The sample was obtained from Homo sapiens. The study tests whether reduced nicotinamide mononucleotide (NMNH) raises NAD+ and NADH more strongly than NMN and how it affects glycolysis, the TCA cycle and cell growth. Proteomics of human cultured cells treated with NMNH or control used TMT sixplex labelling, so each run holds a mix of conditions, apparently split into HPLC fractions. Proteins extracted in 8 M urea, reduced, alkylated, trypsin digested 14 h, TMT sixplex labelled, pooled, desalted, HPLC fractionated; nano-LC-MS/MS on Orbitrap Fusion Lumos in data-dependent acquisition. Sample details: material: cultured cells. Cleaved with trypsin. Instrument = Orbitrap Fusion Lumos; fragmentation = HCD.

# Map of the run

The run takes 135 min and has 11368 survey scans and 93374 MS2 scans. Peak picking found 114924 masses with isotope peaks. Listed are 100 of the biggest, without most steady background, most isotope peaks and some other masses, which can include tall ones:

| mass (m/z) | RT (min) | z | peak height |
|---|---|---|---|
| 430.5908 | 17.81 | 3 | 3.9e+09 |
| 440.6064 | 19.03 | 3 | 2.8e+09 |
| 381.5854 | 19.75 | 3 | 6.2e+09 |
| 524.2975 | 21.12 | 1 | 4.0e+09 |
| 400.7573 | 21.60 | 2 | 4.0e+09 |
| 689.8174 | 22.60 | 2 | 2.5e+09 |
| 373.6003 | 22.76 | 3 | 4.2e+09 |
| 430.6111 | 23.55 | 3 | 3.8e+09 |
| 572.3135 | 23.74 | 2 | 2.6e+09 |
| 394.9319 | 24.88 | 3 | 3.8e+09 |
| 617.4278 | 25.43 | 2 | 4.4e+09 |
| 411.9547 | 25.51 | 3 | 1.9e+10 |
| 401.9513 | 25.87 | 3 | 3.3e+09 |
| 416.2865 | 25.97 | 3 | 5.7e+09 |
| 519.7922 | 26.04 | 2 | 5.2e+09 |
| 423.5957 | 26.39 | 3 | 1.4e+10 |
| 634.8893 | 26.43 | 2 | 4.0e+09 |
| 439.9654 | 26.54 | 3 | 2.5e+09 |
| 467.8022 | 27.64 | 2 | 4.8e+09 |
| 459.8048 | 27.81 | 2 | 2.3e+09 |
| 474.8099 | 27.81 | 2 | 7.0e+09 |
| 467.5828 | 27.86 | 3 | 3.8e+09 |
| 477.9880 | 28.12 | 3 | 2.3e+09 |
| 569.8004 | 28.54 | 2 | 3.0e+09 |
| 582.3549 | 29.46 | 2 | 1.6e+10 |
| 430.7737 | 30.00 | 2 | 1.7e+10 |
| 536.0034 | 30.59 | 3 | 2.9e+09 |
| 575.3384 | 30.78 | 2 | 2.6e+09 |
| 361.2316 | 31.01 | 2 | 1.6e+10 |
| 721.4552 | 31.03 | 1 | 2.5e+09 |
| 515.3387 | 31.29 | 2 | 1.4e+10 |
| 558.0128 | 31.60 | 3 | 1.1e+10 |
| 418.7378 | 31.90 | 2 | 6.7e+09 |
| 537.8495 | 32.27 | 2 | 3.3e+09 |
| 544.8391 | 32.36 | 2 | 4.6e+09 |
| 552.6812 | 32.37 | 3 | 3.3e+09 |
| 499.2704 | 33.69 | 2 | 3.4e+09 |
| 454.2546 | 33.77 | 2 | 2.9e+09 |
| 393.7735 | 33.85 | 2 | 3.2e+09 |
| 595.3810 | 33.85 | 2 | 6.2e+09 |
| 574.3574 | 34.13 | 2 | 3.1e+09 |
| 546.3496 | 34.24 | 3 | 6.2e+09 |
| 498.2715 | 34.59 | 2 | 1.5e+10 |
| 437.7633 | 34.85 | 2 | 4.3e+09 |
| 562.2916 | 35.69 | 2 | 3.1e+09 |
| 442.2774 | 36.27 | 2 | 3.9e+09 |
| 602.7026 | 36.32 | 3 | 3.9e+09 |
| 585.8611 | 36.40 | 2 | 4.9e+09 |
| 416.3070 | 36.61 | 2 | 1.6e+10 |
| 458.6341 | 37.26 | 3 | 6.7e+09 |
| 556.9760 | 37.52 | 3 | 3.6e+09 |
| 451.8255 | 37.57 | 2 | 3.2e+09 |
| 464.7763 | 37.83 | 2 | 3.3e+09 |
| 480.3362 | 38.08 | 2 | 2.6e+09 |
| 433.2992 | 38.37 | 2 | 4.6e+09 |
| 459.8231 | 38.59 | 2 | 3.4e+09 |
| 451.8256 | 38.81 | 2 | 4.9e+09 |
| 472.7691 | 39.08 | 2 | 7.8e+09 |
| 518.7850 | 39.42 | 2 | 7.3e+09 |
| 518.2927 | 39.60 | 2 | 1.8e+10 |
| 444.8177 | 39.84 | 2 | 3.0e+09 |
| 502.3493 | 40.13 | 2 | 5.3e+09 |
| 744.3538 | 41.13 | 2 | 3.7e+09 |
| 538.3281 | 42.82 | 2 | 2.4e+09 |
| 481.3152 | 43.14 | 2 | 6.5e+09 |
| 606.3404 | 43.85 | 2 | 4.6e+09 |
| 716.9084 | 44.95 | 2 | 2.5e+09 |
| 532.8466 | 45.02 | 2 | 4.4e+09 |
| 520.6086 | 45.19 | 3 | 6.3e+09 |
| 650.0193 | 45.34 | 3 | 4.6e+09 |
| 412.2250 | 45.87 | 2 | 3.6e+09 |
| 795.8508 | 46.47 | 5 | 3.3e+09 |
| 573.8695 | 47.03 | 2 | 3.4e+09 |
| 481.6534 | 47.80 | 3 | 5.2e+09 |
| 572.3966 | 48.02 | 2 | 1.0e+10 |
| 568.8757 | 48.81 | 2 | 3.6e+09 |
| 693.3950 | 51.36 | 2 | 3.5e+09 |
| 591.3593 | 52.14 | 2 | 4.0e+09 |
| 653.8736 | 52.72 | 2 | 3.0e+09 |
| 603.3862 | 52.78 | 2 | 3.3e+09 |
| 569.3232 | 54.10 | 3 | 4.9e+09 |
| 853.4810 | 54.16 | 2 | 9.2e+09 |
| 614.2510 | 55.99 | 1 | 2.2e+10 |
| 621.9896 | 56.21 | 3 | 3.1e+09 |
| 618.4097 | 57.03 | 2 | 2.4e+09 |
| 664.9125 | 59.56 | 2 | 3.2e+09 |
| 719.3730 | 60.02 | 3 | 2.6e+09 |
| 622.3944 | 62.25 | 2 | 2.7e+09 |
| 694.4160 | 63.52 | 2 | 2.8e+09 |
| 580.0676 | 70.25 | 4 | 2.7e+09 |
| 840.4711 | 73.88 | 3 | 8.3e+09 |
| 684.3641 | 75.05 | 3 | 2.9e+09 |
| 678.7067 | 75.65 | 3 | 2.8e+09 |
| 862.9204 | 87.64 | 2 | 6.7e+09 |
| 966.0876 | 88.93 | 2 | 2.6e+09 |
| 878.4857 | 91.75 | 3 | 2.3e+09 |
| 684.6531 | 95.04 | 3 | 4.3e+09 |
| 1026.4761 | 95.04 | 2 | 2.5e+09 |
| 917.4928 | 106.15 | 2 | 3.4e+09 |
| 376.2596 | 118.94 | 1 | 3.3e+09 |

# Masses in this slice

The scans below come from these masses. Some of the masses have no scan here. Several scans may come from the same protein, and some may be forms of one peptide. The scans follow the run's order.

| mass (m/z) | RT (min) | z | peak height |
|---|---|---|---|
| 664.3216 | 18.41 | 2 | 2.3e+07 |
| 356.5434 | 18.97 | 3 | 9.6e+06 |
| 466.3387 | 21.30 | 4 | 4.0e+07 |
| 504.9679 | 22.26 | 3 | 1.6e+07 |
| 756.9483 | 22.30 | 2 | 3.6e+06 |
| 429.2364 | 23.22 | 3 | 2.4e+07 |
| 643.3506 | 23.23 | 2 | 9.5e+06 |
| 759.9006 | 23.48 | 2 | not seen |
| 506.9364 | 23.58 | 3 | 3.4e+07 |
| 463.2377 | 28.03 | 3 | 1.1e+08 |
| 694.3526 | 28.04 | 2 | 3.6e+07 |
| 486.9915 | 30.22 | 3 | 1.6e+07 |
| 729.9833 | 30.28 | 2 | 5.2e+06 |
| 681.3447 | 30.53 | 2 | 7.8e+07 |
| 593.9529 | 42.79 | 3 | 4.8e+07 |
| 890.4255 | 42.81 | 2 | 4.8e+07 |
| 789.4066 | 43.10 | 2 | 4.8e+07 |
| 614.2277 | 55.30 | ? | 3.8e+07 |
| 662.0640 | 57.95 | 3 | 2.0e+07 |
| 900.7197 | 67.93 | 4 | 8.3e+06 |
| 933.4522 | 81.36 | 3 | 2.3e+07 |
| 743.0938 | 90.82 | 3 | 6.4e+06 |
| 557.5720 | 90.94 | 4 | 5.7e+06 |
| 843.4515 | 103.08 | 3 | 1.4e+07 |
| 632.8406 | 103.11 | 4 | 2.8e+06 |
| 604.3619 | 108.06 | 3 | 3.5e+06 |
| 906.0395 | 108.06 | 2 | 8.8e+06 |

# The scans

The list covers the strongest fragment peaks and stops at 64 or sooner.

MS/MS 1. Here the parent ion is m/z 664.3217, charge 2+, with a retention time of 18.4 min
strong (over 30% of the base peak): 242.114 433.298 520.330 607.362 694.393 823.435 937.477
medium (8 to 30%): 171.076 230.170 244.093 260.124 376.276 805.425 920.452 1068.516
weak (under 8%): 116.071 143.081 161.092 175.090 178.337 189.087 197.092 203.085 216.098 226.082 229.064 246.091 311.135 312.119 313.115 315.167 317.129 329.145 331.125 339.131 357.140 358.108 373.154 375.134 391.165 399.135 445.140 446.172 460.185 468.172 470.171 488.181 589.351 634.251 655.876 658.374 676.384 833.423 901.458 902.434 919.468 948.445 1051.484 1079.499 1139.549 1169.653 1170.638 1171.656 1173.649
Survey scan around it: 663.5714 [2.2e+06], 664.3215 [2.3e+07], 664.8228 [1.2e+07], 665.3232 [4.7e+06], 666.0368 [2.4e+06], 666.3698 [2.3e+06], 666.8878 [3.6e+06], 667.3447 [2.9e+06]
Identified fragments: [(376.276, "y1 +K(+229.16)"), (433.298, "y2 +G"), (520.330, "y3 +S"), (607.362, "y4 +S"), (694.393, "y5 +S"), (823.435, "y6 +E"), (937.477, "y7 +N"), (1068.516, "y8 +M"), (1139.549, "y9 +A"), (189.087, "b2 +ST"), (260.124, "b3 +A"), (391.165, "b4 +M"), (634.251, "b6 +NE"), (589.351, "y4-H2O"), (676.384, "y5-H2O"), (805.425, "y6-H2O"), (919.468, "y7-H2O"), (920.452, "y7-NH3"), (1051.484, "y8-NH3"), (171.076, "b2-H2O"), (242.114, "b3-H2O"), (373.154, "b4-H2O"), (488.181, "b5-NH3"), (161.092, "a2"), (175.090, "internal AM-CO"), (203.085, "internal AM"), (216.098, "internal NE-CO"), (226.082, "internal NE-H2O"), (244.093, "internal NE"), (246.091, "internal MN"), (313.115, "internal NES-H2O"), (317.129, "internal AMN"), (331.125, "internal NES"), (375.134, "internal MNE"), (446.172, "internal AMNE"), (230.170, "tag ion")]
Assignment: STAMNESSSGK(+229.16), probability 99%

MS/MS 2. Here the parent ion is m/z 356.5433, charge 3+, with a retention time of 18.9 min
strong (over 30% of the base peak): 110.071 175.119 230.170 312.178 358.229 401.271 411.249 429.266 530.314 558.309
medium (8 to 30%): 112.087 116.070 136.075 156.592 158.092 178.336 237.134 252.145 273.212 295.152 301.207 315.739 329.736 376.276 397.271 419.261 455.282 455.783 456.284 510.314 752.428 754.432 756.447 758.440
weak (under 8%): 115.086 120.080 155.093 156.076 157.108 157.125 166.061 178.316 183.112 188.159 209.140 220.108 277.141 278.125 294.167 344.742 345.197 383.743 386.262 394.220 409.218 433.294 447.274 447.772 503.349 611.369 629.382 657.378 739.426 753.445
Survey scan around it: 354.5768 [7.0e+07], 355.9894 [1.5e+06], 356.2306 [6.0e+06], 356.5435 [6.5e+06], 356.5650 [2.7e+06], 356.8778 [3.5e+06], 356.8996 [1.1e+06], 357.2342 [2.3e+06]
Identified fragments: [(175.119, "y1 +R"), (312.178, "y2 +H"), (156.592, "y2++"), (411.249, "y3 +V"), (301.207, "b1 +(+229.16)-A"), (455.282, "b3 +PG"), (657.378, "b5 +TT"), (756.447, "b6 +V"), (157.108, "y1-H2O"), (158.092, "y1-NH3"), (294.167, "y2-H2O"), (295.152, "y2-NH3"), (394.220, "y3-NH3"), (273.212, "a1"), (629.382, "a5"), (110.071, "immonium H"), (112.087, "immonium R-NH3"), (230.170, "tag ion")]
Assignment: (+229.16)-APGTTVHR, probability 95%

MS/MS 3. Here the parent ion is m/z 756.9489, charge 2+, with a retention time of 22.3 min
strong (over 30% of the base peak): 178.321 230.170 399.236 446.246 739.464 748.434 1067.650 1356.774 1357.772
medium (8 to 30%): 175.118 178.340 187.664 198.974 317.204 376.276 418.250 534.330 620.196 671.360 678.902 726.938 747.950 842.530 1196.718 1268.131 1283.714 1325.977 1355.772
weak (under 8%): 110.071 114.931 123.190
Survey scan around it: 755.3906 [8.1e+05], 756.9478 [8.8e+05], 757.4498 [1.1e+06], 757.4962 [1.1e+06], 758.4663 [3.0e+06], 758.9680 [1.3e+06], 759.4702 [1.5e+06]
Identified fragments: [(175.118, "y1 +R"), (842.530, "y5"), (1067.650, "y7 +PQ"), (534.330, "y7++"), (1196.718, "y8 +E"), (317.204, "b1 +(+229.16)-S"), (446.246, "b2 +E"), (671.360, "b4 +PQ"), (418.250, "a2"), (747.950, "p-H2O++"), (748.434, "p-NH3++"), (230.170, "tag ion")]
Assignment: (+229.16)-SEPQPNK(+229.16)VR, probability 95%

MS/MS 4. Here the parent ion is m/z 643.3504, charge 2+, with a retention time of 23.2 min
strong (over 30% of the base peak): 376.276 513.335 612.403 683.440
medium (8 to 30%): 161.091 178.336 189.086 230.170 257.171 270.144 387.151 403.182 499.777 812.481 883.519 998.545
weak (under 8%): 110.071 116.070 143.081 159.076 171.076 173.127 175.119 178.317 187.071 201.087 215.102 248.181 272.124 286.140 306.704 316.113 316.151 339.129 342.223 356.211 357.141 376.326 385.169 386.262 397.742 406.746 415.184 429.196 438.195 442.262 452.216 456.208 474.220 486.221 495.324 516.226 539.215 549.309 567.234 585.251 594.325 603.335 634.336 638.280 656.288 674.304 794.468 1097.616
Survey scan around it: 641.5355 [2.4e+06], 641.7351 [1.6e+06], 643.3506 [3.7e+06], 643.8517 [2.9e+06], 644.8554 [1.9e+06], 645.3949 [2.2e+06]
Identified fragments: [(376.276, "y1 +K(+229.16)"), (513.335, "y2 +H"), (612.403, "y3 +V"), (683.440, "y4 +A"), (812.481, "y5 +E"), (406.746, "y5++"), (883.519, "y6 +A"), (442.262, "y6++"), (998.545, "y7 +D"), (499.777, "y7++"), (1097.616, "y8 +V"), (549.309, "y8++"), (189.086, "b2 +ST"), (403.182, "b4 +VD"), (474.220, "b5 +A"), (674.304, "b7 +EA"), (495.324, "y2-H2O"), (794.468, "y5-H2O"), (397.742, "y5-H2O++"), (171.076, "b2-H2O"), (270.144, "b3-H2O"), (385.169, "b4-H2O"), (456.208, "b5-H2O"), (585.251, "b6-H2O"), (656.288, "b7-H2O"), (161.091, "a2"), (159.076, "internal DA-CO"), (187.071, "internal DA"), (201.087, "internal AE"), (215.102, "internal VD"), (272.124, "internal AEA"), (286.140, "internal VDA"), (316.113, "internal DAE"), (316.151, "internal TVD"), (387.151, "internal DAEA"), (415.184, "internal VDAE"), (110.071, "immonium H"), (230.170, "tag ion")]
Assignment: STVDAEAVHK(+229.16), probability 99%

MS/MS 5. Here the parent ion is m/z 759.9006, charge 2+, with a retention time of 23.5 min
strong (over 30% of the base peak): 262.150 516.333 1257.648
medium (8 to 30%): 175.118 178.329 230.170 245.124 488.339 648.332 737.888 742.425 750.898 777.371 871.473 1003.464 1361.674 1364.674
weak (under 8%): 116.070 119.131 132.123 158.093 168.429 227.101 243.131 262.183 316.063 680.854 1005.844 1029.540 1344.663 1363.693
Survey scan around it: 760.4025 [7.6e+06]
Identified fragments: [(175.118, "y1 +R"), (262.150, "y2 +S"), (648.332, "y6"), (777.371, "y7 +E"), (1003.464, "y9 +PE"), (516.333, "b3 +TGK(+229.16)"), (742.425, "b5 +PE"), (871.473, "b6 +E"), (1029.540, "b8 +AS"), (1257.648, "b10 +LD"), (158.093, "y1-NH3"), (245.124, "y2-NH3"), (488.339, "a3"), (750.898, "p-H2O++"), (227.101, "internal PE"), (230.170, "tag ion")]
Assignment: TGK(+229.16)PEEASLDSR, probability 99%

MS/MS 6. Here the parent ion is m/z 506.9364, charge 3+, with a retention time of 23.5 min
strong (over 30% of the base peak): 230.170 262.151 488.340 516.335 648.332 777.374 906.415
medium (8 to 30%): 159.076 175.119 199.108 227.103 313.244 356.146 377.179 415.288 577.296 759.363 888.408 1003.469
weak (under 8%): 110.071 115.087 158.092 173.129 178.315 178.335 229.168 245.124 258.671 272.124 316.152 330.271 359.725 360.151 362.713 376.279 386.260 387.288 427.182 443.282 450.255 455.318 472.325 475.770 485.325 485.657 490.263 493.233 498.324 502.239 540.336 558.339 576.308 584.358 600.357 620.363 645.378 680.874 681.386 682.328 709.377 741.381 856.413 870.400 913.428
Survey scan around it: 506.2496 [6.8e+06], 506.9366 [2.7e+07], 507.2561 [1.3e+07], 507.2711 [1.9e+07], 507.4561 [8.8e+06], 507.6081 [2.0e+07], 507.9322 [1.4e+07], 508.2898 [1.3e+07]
The same neutral mass as scan 5, at another charge and at about the same time. The peaks in common include scan 5's b3, y1, y2, y6, y7 and y9.
Identified fragments: [(175.119, "y1 +R"), (262.151, "y2 +S"), (377.179, "y3 +D"), (490.263, "y4 +L"), (577.296, "y5 +S"), (648.332, "y6 +A"), (777.374, "y7 +E"), (906.415, "y8 +E"), (1003.469, "y9 +P"), (502.239, "y9++"), (680.874, "y10++ +K(+229.16)"), (709.377, "y11++ +G"), (159.076, "b2 +TG"), (516.335, "b3 +K(+229.16)"), (258.671, "b3++"), (158.092, "y1-NH3"), (245.124, "y2-NH3"), (360.151, "y3-NH3"), (759.363, "y7-H2O"), (888.408, "y8-H2O"), (493.233, "y9-H2O++"), (498.324, "b3-H2O"), (362.713, "b5-H2O++"), (488.340, "a3"), (199.108, "internal PE-CO"), (227.103, "internal PE"), (316.152, "internal SLD"), (356.146, "internal PEE"), (415.288, "internal GK(+229.16)"), (427.182, "internal PEEA"), (455.318, "internal K(+229.16)P"), (584.358, "internal K(+229.16)PE"), (230.170, "tag ion")]
Assignment: TGK(+229.16)PEEASLDSR, probability 99%

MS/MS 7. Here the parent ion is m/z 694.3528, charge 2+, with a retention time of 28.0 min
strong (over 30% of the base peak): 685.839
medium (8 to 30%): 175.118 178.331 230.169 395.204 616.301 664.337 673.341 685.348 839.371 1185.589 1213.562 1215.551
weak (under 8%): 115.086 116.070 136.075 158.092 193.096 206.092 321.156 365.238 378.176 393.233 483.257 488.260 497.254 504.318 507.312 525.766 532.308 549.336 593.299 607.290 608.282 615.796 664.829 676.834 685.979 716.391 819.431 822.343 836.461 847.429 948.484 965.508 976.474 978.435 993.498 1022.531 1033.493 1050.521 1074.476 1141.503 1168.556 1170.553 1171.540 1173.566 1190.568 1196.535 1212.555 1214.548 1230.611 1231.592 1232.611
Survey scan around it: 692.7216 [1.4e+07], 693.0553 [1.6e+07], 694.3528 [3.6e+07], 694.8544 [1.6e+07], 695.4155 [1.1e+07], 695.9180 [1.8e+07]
Identified fragments: [(175.118, "y1 +R"), (395.204, "y3 +GY"), (839.371, "y7"), (393.233, "b1 +(+229.16)-Y"), (549.336, "b2 +R"), (993.498, "b6"), (497.254, "b6++"), (1050.521, "b7 +G"), (525.766, "b7++"), (607.290, "b8++ +Y"), (158.092, "y1-NH3"), (321.156, "y2-NH3"), (378.176, "y3-NH3"), (822.343, "y7-NH3"), (978.435, "y8-NH3"), (532.308, "b2-NH3"), (716.391, "b4-NH3"), (847.429, "b5-NH3"), (976.474, "b6-NH3"), (1033.493, "b7-NH3"), (365.238, "a1"), (965.508, "a6"), (1022.531, "a7"), (685.348, "p-H2O++"), (685.839, "p-NH3++"), (136.075, "immonium Y"), (230.169, "tag ion")]
Assignment: (+229.16)-YRPSMEGYR, probability 99%

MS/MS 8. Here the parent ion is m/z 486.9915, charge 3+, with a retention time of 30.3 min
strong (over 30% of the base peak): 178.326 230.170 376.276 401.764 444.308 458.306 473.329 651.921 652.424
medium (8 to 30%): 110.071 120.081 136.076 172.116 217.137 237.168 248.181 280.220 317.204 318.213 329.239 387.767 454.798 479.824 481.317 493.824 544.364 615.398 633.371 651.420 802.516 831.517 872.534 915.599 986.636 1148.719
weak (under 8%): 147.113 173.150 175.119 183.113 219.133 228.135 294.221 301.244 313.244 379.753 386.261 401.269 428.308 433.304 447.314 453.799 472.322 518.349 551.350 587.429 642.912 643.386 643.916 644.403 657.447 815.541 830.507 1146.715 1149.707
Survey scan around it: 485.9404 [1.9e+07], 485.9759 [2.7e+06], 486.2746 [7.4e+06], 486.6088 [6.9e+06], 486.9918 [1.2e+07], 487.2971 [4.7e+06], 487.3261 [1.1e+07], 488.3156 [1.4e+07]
Identified fragments: [(376.276, "y1 +K(+229.16)"), (473.329, "y2 +P"), (237.168, "y2++"), (544.364, "y3 +A"), (657.447, "y4 +L"), (872.534, "y6 +TN"), (587.429, "b1 +(+229.16)-K(+229.16)"), (294.221, "b1++"), (802.516, "b3 +TN"), (401.764, "b3++"), (915.599, "b4 +L"), (458.306, "b4++"), (986.636, "b5 +A"), (493.824, "b5++"), (481.317, "p-NH3+++"), (230.170, "tag ion")]
Assignment: (+229.16)-K(+229.16)TNLAPK(+229.16), probability 99%

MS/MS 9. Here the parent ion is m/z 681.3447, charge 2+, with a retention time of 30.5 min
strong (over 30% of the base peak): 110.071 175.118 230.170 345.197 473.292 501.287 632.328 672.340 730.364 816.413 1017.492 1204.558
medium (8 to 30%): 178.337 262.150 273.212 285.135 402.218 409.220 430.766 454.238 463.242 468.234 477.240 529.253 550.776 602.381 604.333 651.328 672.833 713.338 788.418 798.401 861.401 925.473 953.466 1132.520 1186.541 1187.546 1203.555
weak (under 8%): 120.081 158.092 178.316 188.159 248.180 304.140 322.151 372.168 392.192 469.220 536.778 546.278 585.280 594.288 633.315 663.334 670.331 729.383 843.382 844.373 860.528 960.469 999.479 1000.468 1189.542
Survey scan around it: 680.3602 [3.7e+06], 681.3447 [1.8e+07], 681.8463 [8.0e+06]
Identified fragments: nothing assigned
Assignment: unassigned

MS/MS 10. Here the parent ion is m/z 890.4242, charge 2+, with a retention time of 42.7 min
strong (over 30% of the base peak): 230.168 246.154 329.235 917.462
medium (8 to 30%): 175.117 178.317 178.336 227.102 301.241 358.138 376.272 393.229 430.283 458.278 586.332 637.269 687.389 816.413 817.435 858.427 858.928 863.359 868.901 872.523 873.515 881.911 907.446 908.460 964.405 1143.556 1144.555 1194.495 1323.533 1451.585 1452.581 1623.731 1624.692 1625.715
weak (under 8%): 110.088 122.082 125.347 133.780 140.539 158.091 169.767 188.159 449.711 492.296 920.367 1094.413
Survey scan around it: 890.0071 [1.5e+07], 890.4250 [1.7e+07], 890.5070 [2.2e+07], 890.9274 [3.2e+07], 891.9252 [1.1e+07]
Identified fragments: [(175.117, "y1 +R"), (246.154, "y2 +A"), (637.269, "y5 +MME"), (863.359, "y7 +PE"), (964.405, "y8 +T"), (1194.495, "y10 +TE"), (1451.585, "y12 +EQ"), (329.235, "b1 +(+229.16)-V"), (458.278, "b2 +E"), (586.332, "b3 +Q"), (687.389, "b4 +T"), (816.413, "b5 +E"), (917.462, "b6 +T"), (1143.556, "b8 +PE"), (158.091, "y1-NH3"), (301.241, "a1"), (430.283, "a2"), (881.911, "p-NH3++"), (358.138, "internal PEM"), (230.168, "tag ion"), (1144.555, "b8 iso1"), (1452.581, "y12 iso1")]
Assignment: (+229.16)-VEQTETPEMMEAR, probability 99%

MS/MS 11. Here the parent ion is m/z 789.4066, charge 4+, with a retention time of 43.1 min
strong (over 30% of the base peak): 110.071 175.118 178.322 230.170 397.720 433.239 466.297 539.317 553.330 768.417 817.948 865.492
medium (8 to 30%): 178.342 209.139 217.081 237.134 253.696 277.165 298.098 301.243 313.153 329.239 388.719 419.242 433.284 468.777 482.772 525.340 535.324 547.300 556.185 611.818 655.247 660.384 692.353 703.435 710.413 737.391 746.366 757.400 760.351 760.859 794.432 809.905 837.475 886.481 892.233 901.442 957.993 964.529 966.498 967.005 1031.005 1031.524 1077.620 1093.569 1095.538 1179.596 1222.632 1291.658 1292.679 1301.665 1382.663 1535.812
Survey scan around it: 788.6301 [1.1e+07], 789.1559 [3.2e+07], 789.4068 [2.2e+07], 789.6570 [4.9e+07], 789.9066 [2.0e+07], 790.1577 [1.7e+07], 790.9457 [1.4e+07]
Identified fragments: nothing assigned
Assignment: no peptide assigned
A peptide near this m/z would explain some peaks: (+229.16)-VHSPSGAVEEC(+57.02)HVSELEPDK(+229.16)YAVR [z=4] - y1 175.118, b2 466.297, b3 553.330, b6 794.432, y7 1077.620, b10 1222.632, b11 1382.663

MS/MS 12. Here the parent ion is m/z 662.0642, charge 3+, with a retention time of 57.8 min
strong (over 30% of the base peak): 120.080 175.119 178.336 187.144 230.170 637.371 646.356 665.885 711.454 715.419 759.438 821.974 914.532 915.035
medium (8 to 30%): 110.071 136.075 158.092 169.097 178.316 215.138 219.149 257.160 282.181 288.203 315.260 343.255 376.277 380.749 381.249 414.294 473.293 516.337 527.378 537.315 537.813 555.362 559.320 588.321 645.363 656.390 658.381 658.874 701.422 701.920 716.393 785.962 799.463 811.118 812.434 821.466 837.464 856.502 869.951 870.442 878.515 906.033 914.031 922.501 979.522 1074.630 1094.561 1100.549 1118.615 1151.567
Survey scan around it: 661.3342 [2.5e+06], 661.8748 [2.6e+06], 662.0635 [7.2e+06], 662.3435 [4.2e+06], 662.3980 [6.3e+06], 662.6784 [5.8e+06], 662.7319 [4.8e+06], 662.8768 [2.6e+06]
Identified fragments: [(175.119, "y1 +R"), (555.362, "y5"), (711.454, "y7 +GV"), (1100.549, "y10 +NC(+57.02)D"), (785.962, "y12++ +IK(+229.16)"), (821.466, "y13++ +A"), (343.255, "b1 +(+229.16)-I"), (414.294, "b2 +A"), (527.378, "b3 +I"), (637.371, "b7++"), (665.885, "b8++ +G"), (715.419, "b9++ +V"), (799.463, "b11++ +PA"), (158.092, "y1-NH3"), (257.160, "y2-NH3"), (315.260, "a1"), (656.390, "p-NH3+++"), (282.181, "internal PAL"), (381.249, "internal VPAL"), (230.170, "tag ion"), (821.974, "y13++ iso1")]
Assignment: (+229.16)-IAIK(+229.16)NC(+57.02)DGVPALVR, probability 99%

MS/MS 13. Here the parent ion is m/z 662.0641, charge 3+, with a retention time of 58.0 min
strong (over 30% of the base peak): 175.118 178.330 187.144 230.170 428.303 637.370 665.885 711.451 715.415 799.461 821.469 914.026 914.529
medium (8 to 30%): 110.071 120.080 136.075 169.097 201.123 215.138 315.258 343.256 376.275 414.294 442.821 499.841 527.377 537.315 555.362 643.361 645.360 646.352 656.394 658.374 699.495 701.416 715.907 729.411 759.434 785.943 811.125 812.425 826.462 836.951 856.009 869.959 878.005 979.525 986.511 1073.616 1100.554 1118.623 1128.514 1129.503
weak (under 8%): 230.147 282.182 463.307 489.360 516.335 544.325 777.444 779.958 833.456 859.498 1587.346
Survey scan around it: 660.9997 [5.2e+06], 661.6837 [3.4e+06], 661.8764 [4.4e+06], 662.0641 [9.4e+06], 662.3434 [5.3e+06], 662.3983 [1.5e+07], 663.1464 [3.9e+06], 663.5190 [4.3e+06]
The same precursor as scan 12 and at about the same time. Shared peaks include that scan's b8++, b9++, b11++, y1, y5, y7, y10 and y13++.
Identified fragments: [(175.118, "y1 +R"), (555.362, "y5"), (711.451, "y7 +GV"), (986.511, "y9 +C(+57.02)D"), (1100.554, "y10 +N"), (729.411, "y11++ +K(+229.16)"), (785.943, "y12++ +I"), (821.469, "y13++ +A"), (343.256, "b1 +(+229.16)-I"), (414.294, "b2 +A"), (527.377, "b3 +I"), (442.821, "b4++ +K(+229.16)"), (499.841, "b5++ +N"), (637.370, "b7++ +C(+57.02)D"), (665.885, "b8++ +G"), (715.415, "b9++ +V"), (799.461, "b11++ +PA"), (856.009, "b12++ +L"), (777.444, "y12-NH3++"), (315.258, "a1"), (656.394, "p-NH3+++"), (282.182, "internal PAL"), (230.170, "tag ion")]
Assignment: (+229.16)-IAIK(+229.16)NC(+57.02)DGVPALVR, probability 99%

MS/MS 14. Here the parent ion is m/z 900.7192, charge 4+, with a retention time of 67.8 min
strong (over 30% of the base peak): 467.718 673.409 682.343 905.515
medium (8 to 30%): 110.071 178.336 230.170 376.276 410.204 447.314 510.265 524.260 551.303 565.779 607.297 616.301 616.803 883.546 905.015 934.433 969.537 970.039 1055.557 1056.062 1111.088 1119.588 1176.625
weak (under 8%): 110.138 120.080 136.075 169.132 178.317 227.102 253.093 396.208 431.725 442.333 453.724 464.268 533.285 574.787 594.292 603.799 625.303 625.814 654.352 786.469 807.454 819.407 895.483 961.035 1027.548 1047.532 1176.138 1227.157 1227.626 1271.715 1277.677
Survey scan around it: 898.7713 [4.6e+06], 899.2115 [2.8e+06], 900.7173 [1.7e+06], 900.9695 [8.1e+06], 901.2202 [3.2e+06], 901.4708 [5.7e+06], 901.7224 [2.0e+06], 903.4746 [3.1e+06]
Identified fragments: [(376.276, "y1 +K(+229.16)"), (447.314, "y2 +A"), (673.409, "y4 +PE"), (883.546, "y6 +PL"), (1271.715, "y9 +PYQ"), (905.015, "y14++"), (969.537, "y15++ +E"), (1055.557, "y17++ +GD"), (1119.588, "y18++ +Q"), (1176.138, "y19++ +I"), (464.268, "b2 +(+229.16)-SF"), (551.303, "b3 +S"), (682.343, "b4 +M"), (819.407, "b5 +H"), (410.204, "b5++"), (934.433, "b6 +D"), (467.718, "b6++"), (524.260, "b7++ +L"), (574.787, "b8++ +T"), (625.303, "b9++ +T"), (961.035, "y15-NH3++"), (1111.088, "y18-NH3++"), (533.285, "b3-H2O"), (565.779, "b8-H2O++"), (616.301, "b9-H2O++"), (654.352, "a4"), (227.102, "internal EP"), (253.093, "internal HD"), (110.071, "immonium H"), (120.080, "immonium F"), (136.075, "immonium Y"), (230.170, "tag ion"), (616.803, "b9-H2O++ iso1"), (905.515, "y14++ iso1"), (970.039, "y15++ iso1"), (1056.062, "y17++ iso1")]
Assignment: (+229.16)-SFSMHDLTTIQGDEPVGQRPYQPLPEAK(+229.16), probability 99%

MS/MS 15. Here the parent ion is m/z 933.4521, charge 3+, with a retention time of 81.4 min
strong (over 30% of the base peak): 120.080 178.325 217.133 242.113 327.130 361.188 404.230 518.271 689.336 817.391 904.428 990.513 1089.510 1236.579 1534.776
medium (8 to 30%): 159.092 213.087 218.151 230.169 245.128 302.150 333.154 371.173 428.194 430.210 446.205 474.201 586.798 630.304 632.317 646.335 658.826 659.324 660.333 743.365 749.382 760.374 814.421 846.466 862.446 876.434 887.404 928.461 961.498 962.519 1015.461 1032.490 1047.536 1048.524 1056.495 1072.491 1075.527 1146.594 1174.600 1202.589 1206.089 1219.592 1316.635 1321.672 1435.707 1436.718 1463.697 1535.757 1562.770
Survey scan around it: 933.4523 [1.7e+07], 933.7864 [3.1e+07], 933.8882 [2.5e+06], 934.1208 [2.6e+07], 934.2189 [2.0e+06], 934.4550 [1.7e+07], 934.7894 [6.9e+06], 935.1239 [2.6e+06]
Identified fragments: nothing assigned
Assignment: unidentified

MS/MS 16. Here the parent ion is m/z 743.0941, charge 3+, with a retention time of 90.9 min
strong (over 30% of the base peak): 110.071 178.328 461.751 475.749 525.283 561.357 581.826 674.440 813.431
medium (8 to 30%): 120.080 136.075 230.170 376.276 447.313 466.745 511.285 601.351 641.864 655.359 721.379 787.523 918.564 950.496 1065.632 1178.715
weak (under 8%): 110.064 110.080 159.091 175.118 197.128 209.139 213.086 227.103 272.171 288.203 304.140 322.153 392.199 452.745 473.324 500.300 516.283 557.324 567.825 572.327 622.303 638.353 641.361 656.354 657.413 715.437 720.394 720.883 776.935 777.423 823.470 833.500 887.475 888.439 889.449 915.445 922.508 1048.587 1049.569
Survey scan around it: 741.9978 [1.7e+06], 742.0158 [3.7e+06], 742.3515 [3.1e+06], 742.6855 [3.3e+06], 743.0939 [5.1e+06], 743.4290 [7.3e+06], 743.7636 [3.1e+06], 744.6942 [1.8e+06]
Identified fragments: [(376.276, "y1 +K(+229.16)"), (447.313, "y2 +A"), (561.357, "y3 +N"), (674.440, "y4 +L"), (787.523, "y5 +L"), (918.564, "y6 +M"), (1065.632, "y7 +F"), (1178.715, "y8 +L"), (500.300, "b3 +(+229.16)-AQA"), (601.351, "b4 +T"), (813.431, "b6 +PD"), (950.496, "b7 +H"), (475.749, "b7++"), (1049.569, "b8 +V"), (525.283, "b8++"), (581.826, "b9++ +L"), (655.359, "b10++ +F"), (720.883, "b11++ +M"), (777.423, "b12++ +L"), (657.413, "y4-NH3"), (466.745, "b7-H2O++"), (516.283, "b8-H2O++"), (213.086, "internal PD"), (392.199, "internal LFM"), (110.071, "immonium H"), (120.080, "immonium F"), (230.170, "tag ion"), (721.379, "b11++ iso1")]
Assignment: (+229.16)-AQATPDHVLFMLLNAK(+229.16), probability 99%

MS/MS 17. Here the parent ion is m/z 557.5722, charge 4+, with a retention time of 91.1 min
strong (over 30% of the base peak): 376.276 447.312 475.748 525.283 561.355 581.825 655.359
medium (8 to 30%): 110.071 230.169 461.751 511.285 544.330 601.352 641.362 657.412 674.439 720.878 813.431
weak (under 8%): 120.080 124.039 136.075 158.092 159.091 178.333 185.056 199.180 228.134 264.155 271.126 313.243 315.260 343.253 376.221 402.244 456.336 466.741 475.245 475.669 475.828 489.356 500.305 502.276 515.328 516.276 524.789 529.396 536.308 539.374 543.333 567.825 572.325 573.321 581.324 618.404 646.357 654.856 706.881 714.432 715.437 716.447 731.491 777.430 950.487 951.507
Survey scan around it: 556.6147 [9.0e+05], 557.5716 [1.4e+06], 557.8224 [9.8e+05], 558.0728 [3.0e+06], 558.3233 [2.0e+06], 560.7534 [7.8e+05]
Same neutral mass as scan 16, at another charge and at about the same time. The peaks in common include scan 16's b8++, b9++, b10++, b11++, y1, y2, y3 and y4.
Identified fragments: [(376.276, "y1 +K(+229.16)"), (447.312, "y2 +A"), (561.355, "y3 +N"), (674.439, "y4 +L"), (500.305, "b3 +(+229.16)-AQA"), (601.352, "b4 +T"), (813.431, "b6 +PD"), (950.487, "b7 +H"), (475.748, "b7++"), (525.283, "b8++ +V"), (581.825, "b9++ +L"), (655.359, "b10++ +F"), (720.878, "b11++ +M"), (544.330, "y3-NH3"), (657.412, "y4-NH3"), (466.741, "b7-H2O++"), (516.276, "b8-H2O++"), (646.357, "b10-H2O++"), (228.134, "internal LN"), (110.071, "immonium H"), (120.080, "immonium F"), (230.169, "tag ion")]
Assignment: (+229.16)-AQATPDHVLFMLLNAK(+229.16), probability 99%

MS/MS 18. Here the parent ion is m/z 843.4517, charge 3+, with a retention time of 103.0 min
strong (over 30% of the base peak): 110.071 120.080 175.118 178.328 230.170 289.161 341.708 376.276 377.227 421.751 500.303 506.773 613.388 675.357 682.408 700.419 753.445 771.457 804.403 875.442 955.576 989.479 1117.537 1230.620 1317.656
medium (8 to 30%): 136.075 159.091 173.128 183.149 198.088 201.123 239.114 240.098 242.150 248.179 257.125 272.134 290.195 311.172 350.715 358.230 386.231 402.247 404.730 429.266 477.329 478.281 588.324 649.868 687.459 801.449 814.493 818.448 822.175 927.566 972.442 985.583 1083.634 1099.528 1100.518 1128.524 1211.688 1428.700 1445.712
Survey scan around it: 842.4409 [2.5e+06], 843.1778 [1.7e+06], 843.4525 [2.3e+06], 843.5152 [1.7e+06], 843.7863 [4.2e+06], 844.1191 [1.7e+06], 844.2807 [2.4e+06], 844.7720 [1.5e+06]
Identified fragments: [(175.118, "y1 +R"), (289.161, "y2 +N"), (402.247, "y3 +I"), (588.324, "y4 +W"), (675.357, "y5 +S"), (804.403, "y6 +E"), (875.442, "y7 +A"), (989.479, "y8 +N"), (1117.537, "y9 +Q"), (1230.620, "y10 +L"), (1317.656, "y11 +S"), (1445.712, "y12 +Q"), (358.230, "b1 +(+229.16)-Q"), (429.266, "b2 +A"), (500.303, "b3 +A"), (613.388, "b4 +L"), (700.419, "b5 +S"), (771.457, "b6 +A"), (955.576, "b8 +AL"), (1083.634, "b9 +Q"), (1211.688, "b10 +Q"), (272.134, "y2-NH3"), (1099.528, "y9-H2O"), (1100.518, "y9-NH3"), (682.408, "b5-H2O"), (753.445, "b6-H2O"), (173.128, "internal LS-CO"), (201.123, "internal LS"), (242.150, "internal LQ"), (257.125, "internal QQ"), (159.091, "immonium W"), (230.170, "tag ion")]
Assignment: (+229.16)-QAALSAALQQSLQNAESWINR, probability 99%

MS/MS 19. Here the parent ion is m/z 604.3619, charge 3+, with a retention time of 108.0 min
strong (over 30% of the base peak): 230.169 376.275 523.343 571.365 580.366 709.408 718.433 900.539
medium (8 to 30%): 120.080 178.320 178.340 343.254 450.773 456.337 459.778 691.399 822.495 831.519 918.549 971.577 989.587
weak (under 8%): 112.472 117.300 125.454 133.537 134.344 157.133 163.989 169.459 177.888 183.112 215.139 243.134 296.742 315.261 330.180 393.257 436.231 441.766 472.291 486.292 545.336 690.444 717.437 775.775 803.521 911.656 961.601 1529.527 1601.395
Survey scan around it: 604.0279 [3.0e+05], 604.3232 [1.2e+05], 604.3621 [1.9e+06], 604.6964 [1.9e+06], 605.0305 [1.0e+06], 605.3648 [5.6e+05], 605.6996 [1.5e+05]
Identified fragments: [(376.275, "y1 +K(+229.16)"), (523.343, "y2 +F"), (580.366, "y3 +G"), (709.408, "y4 +E"), (822.495, "y5 +L"), (343.254, "b1 +(+229.16)-I"), (456.337, "b2 +I"), (571.365, "b3 +D"), (718.433, "b4 +F"), (831.519, "b5 +L"), (918.549, "b6 +S"), (989.587, "b7 +A"), (691.399, "y4-H2O"), (900.539, "b6-H2O"), (971.577, "b7-H2O"), (315.261, "a1"), (690.444, "a4"), (803.521, "a5"), (215.139, "internal LE-CO"), (243.134, "internal LE"), (120.080, "immonium F"), (230.169, "tag ion")]
Assignment: (+229.16)-IIDFLSALEGFK(+229.16), probability 99%

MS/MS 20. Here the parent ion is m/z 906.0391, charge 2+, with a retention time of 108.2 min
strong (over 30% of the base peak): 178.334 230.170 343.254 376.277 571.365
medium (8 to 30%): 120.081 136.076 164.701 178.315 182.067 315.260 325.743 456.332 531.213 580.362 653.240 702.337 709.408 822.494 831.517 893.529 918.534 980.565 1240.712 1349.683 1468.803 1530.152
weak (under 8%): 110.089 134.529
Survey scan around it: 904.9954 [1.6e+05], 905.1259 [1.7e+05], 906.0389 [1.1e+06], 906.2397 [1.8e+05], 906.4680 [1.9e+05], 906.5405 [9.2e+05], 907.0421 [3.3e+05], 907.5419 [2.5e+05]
The same neutral mass as scan 19, at another charge and at about the same time. The peaks in common include scan 19's b2, b3, b5, b6, y1, y3, y4 and y5.
Identified fragments: [(376.277, "y1 +K(+229.16)"), (580.362, "y3 +GF"), (709.408, "y4 +E"), (822.494, "y5 +L"), (893.529, "y6 +A"), (980.565, "y7 +S"), (1240.712, "y9 +FL"), (1468.803, "y11 +ID"), (343.254, "b1 +(+229.16)-I"), (456.332, "b2 +I"), (571.365, "b3 +D"), (831.517, "b5 +FL"), (918.534, "b6 +S"), (315.260, "a1"), (120.081, "immonium F"), (230.170, "tag ion")]
Assignment: (+229.16)-IIDFLSALEGFK(+229.16), probability 99%

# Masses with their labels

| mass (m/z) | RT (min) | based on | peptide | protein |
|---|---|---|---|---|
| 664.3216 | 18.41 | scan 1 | STAMNESSSGK(+229.16) | RTF2 |
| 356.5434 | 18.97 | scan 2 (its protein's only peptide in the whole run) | (+229.16)-APGTTVHR | LRP8 (rests on one peptide) |
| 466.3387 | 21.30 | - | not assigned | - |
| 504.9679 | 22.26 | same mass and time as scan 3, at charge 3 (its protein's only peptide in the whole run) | (+229.16)-SEPQPNK(+229.16)VR | MYCBP2 (rests on one peptide) |
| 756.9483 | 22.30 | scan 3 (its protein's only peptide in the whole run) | (+229.16)-SEPQPNK(+229.16)VR | MYCBP2 (rests on one peptide) |
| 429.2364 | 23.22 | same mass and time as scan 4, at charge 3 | STVDAEAVHK(+229.16) | MSH6 |
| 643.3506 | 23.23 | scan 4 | STVDAEAVHK(+229.16) | MSH6 |
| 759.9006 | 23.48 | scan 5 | TGK(+229.16)PEEASLDSR | RTF2 |
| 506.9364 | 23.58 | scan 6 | TGK(+229.16)PEEASLDSR | RTF2 |
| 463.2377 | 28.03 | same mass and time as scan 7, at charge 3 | (+229.16)-YRPSMEGYR | CTNND1 |
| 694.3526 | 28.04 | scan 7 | (+229.16)-YRPSMEGYR | CTNND1 |
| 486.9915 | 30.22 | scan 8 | (+229.16)-K(+229.16)TNLAPK(+229.16) | RTF2 |
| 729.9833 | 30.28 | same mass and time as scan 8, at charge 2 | (+229.16)-K(+229.16)TNLAPK(+229.16) | RTF2 |
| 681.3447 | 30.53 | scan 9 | not assigned | - |
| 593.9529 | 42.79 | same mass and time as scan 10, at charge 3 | (+229.16)-VEQTETPEMMEAR | MSH6 |
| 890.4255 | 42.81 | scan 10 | (+229.16)-VEQTETPEMMEAR | MSH6 |
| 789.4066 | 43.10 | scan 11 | not assigned | - |
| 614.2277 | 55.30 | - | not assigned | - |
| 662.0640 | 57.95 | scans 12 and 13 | (+229.16)-IAIK(+229.16)NC(+57.02)DGVPALVR | CTNND1 |
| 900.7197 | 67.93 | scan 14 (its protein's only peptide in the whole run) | (+229.16)-SFSMHDLTTIQGDEPVGQRPYQPLPEAK(+229.16) | REEP3 (rests on one peptide) |
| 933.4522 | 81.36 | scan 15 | not assigned | - |
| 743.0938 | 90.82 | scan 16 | (+229.16)-AQATPDHVLFMLLNAK(+229.16) | DIP2B |
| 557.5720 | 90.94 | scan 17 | (+229.16)-AQATPDHVLFMLLNAK(+229.16) | DIP2B |
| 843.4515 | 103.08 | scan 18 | (+229.16)-QAALSAALQQSLQNAESWINR | DIP2B |
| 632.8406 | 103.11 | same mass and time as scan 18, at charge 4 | (+229.16)-QAALSAALQQSLQNAESWINR | DIP2B |
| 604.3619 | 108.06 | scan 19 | (+229.16)-IIDFLSALEGFK(+229.16) | MSH6 |
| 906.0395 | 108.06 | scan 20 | (+229.16)-IIDFLSALEGFK(+229.16) | MSH6 |

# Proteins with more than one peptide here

- Scans 1, 5, 6 and 8: 3 peptides of Replication termination factor 2 (RTF2, Q9BY42). These scans cover residues 225-236 and 239-256 of its 306 residues.
- Scans 4, 10, 19 and 20: 3 peptides of DNA mismatch repair protein Msh6 (MSH6, P52701). These scans cover residues 483-495, 855-866 and 1343-1352 of its 1360 residues.
- Scans 7, 12 and 13: 2 peptides of Catenin delta-1 (CTNND1, O60716). These scans cover residues 241-249 and 445-458 of its 968 residues.
- Scans 16, 17 and 18: 2 peptides of Disco-interacting protein 2 homolog B (DIP2B, Q9P265). These scans cover residues 157-177 and 999-1014 of its 1576 residues.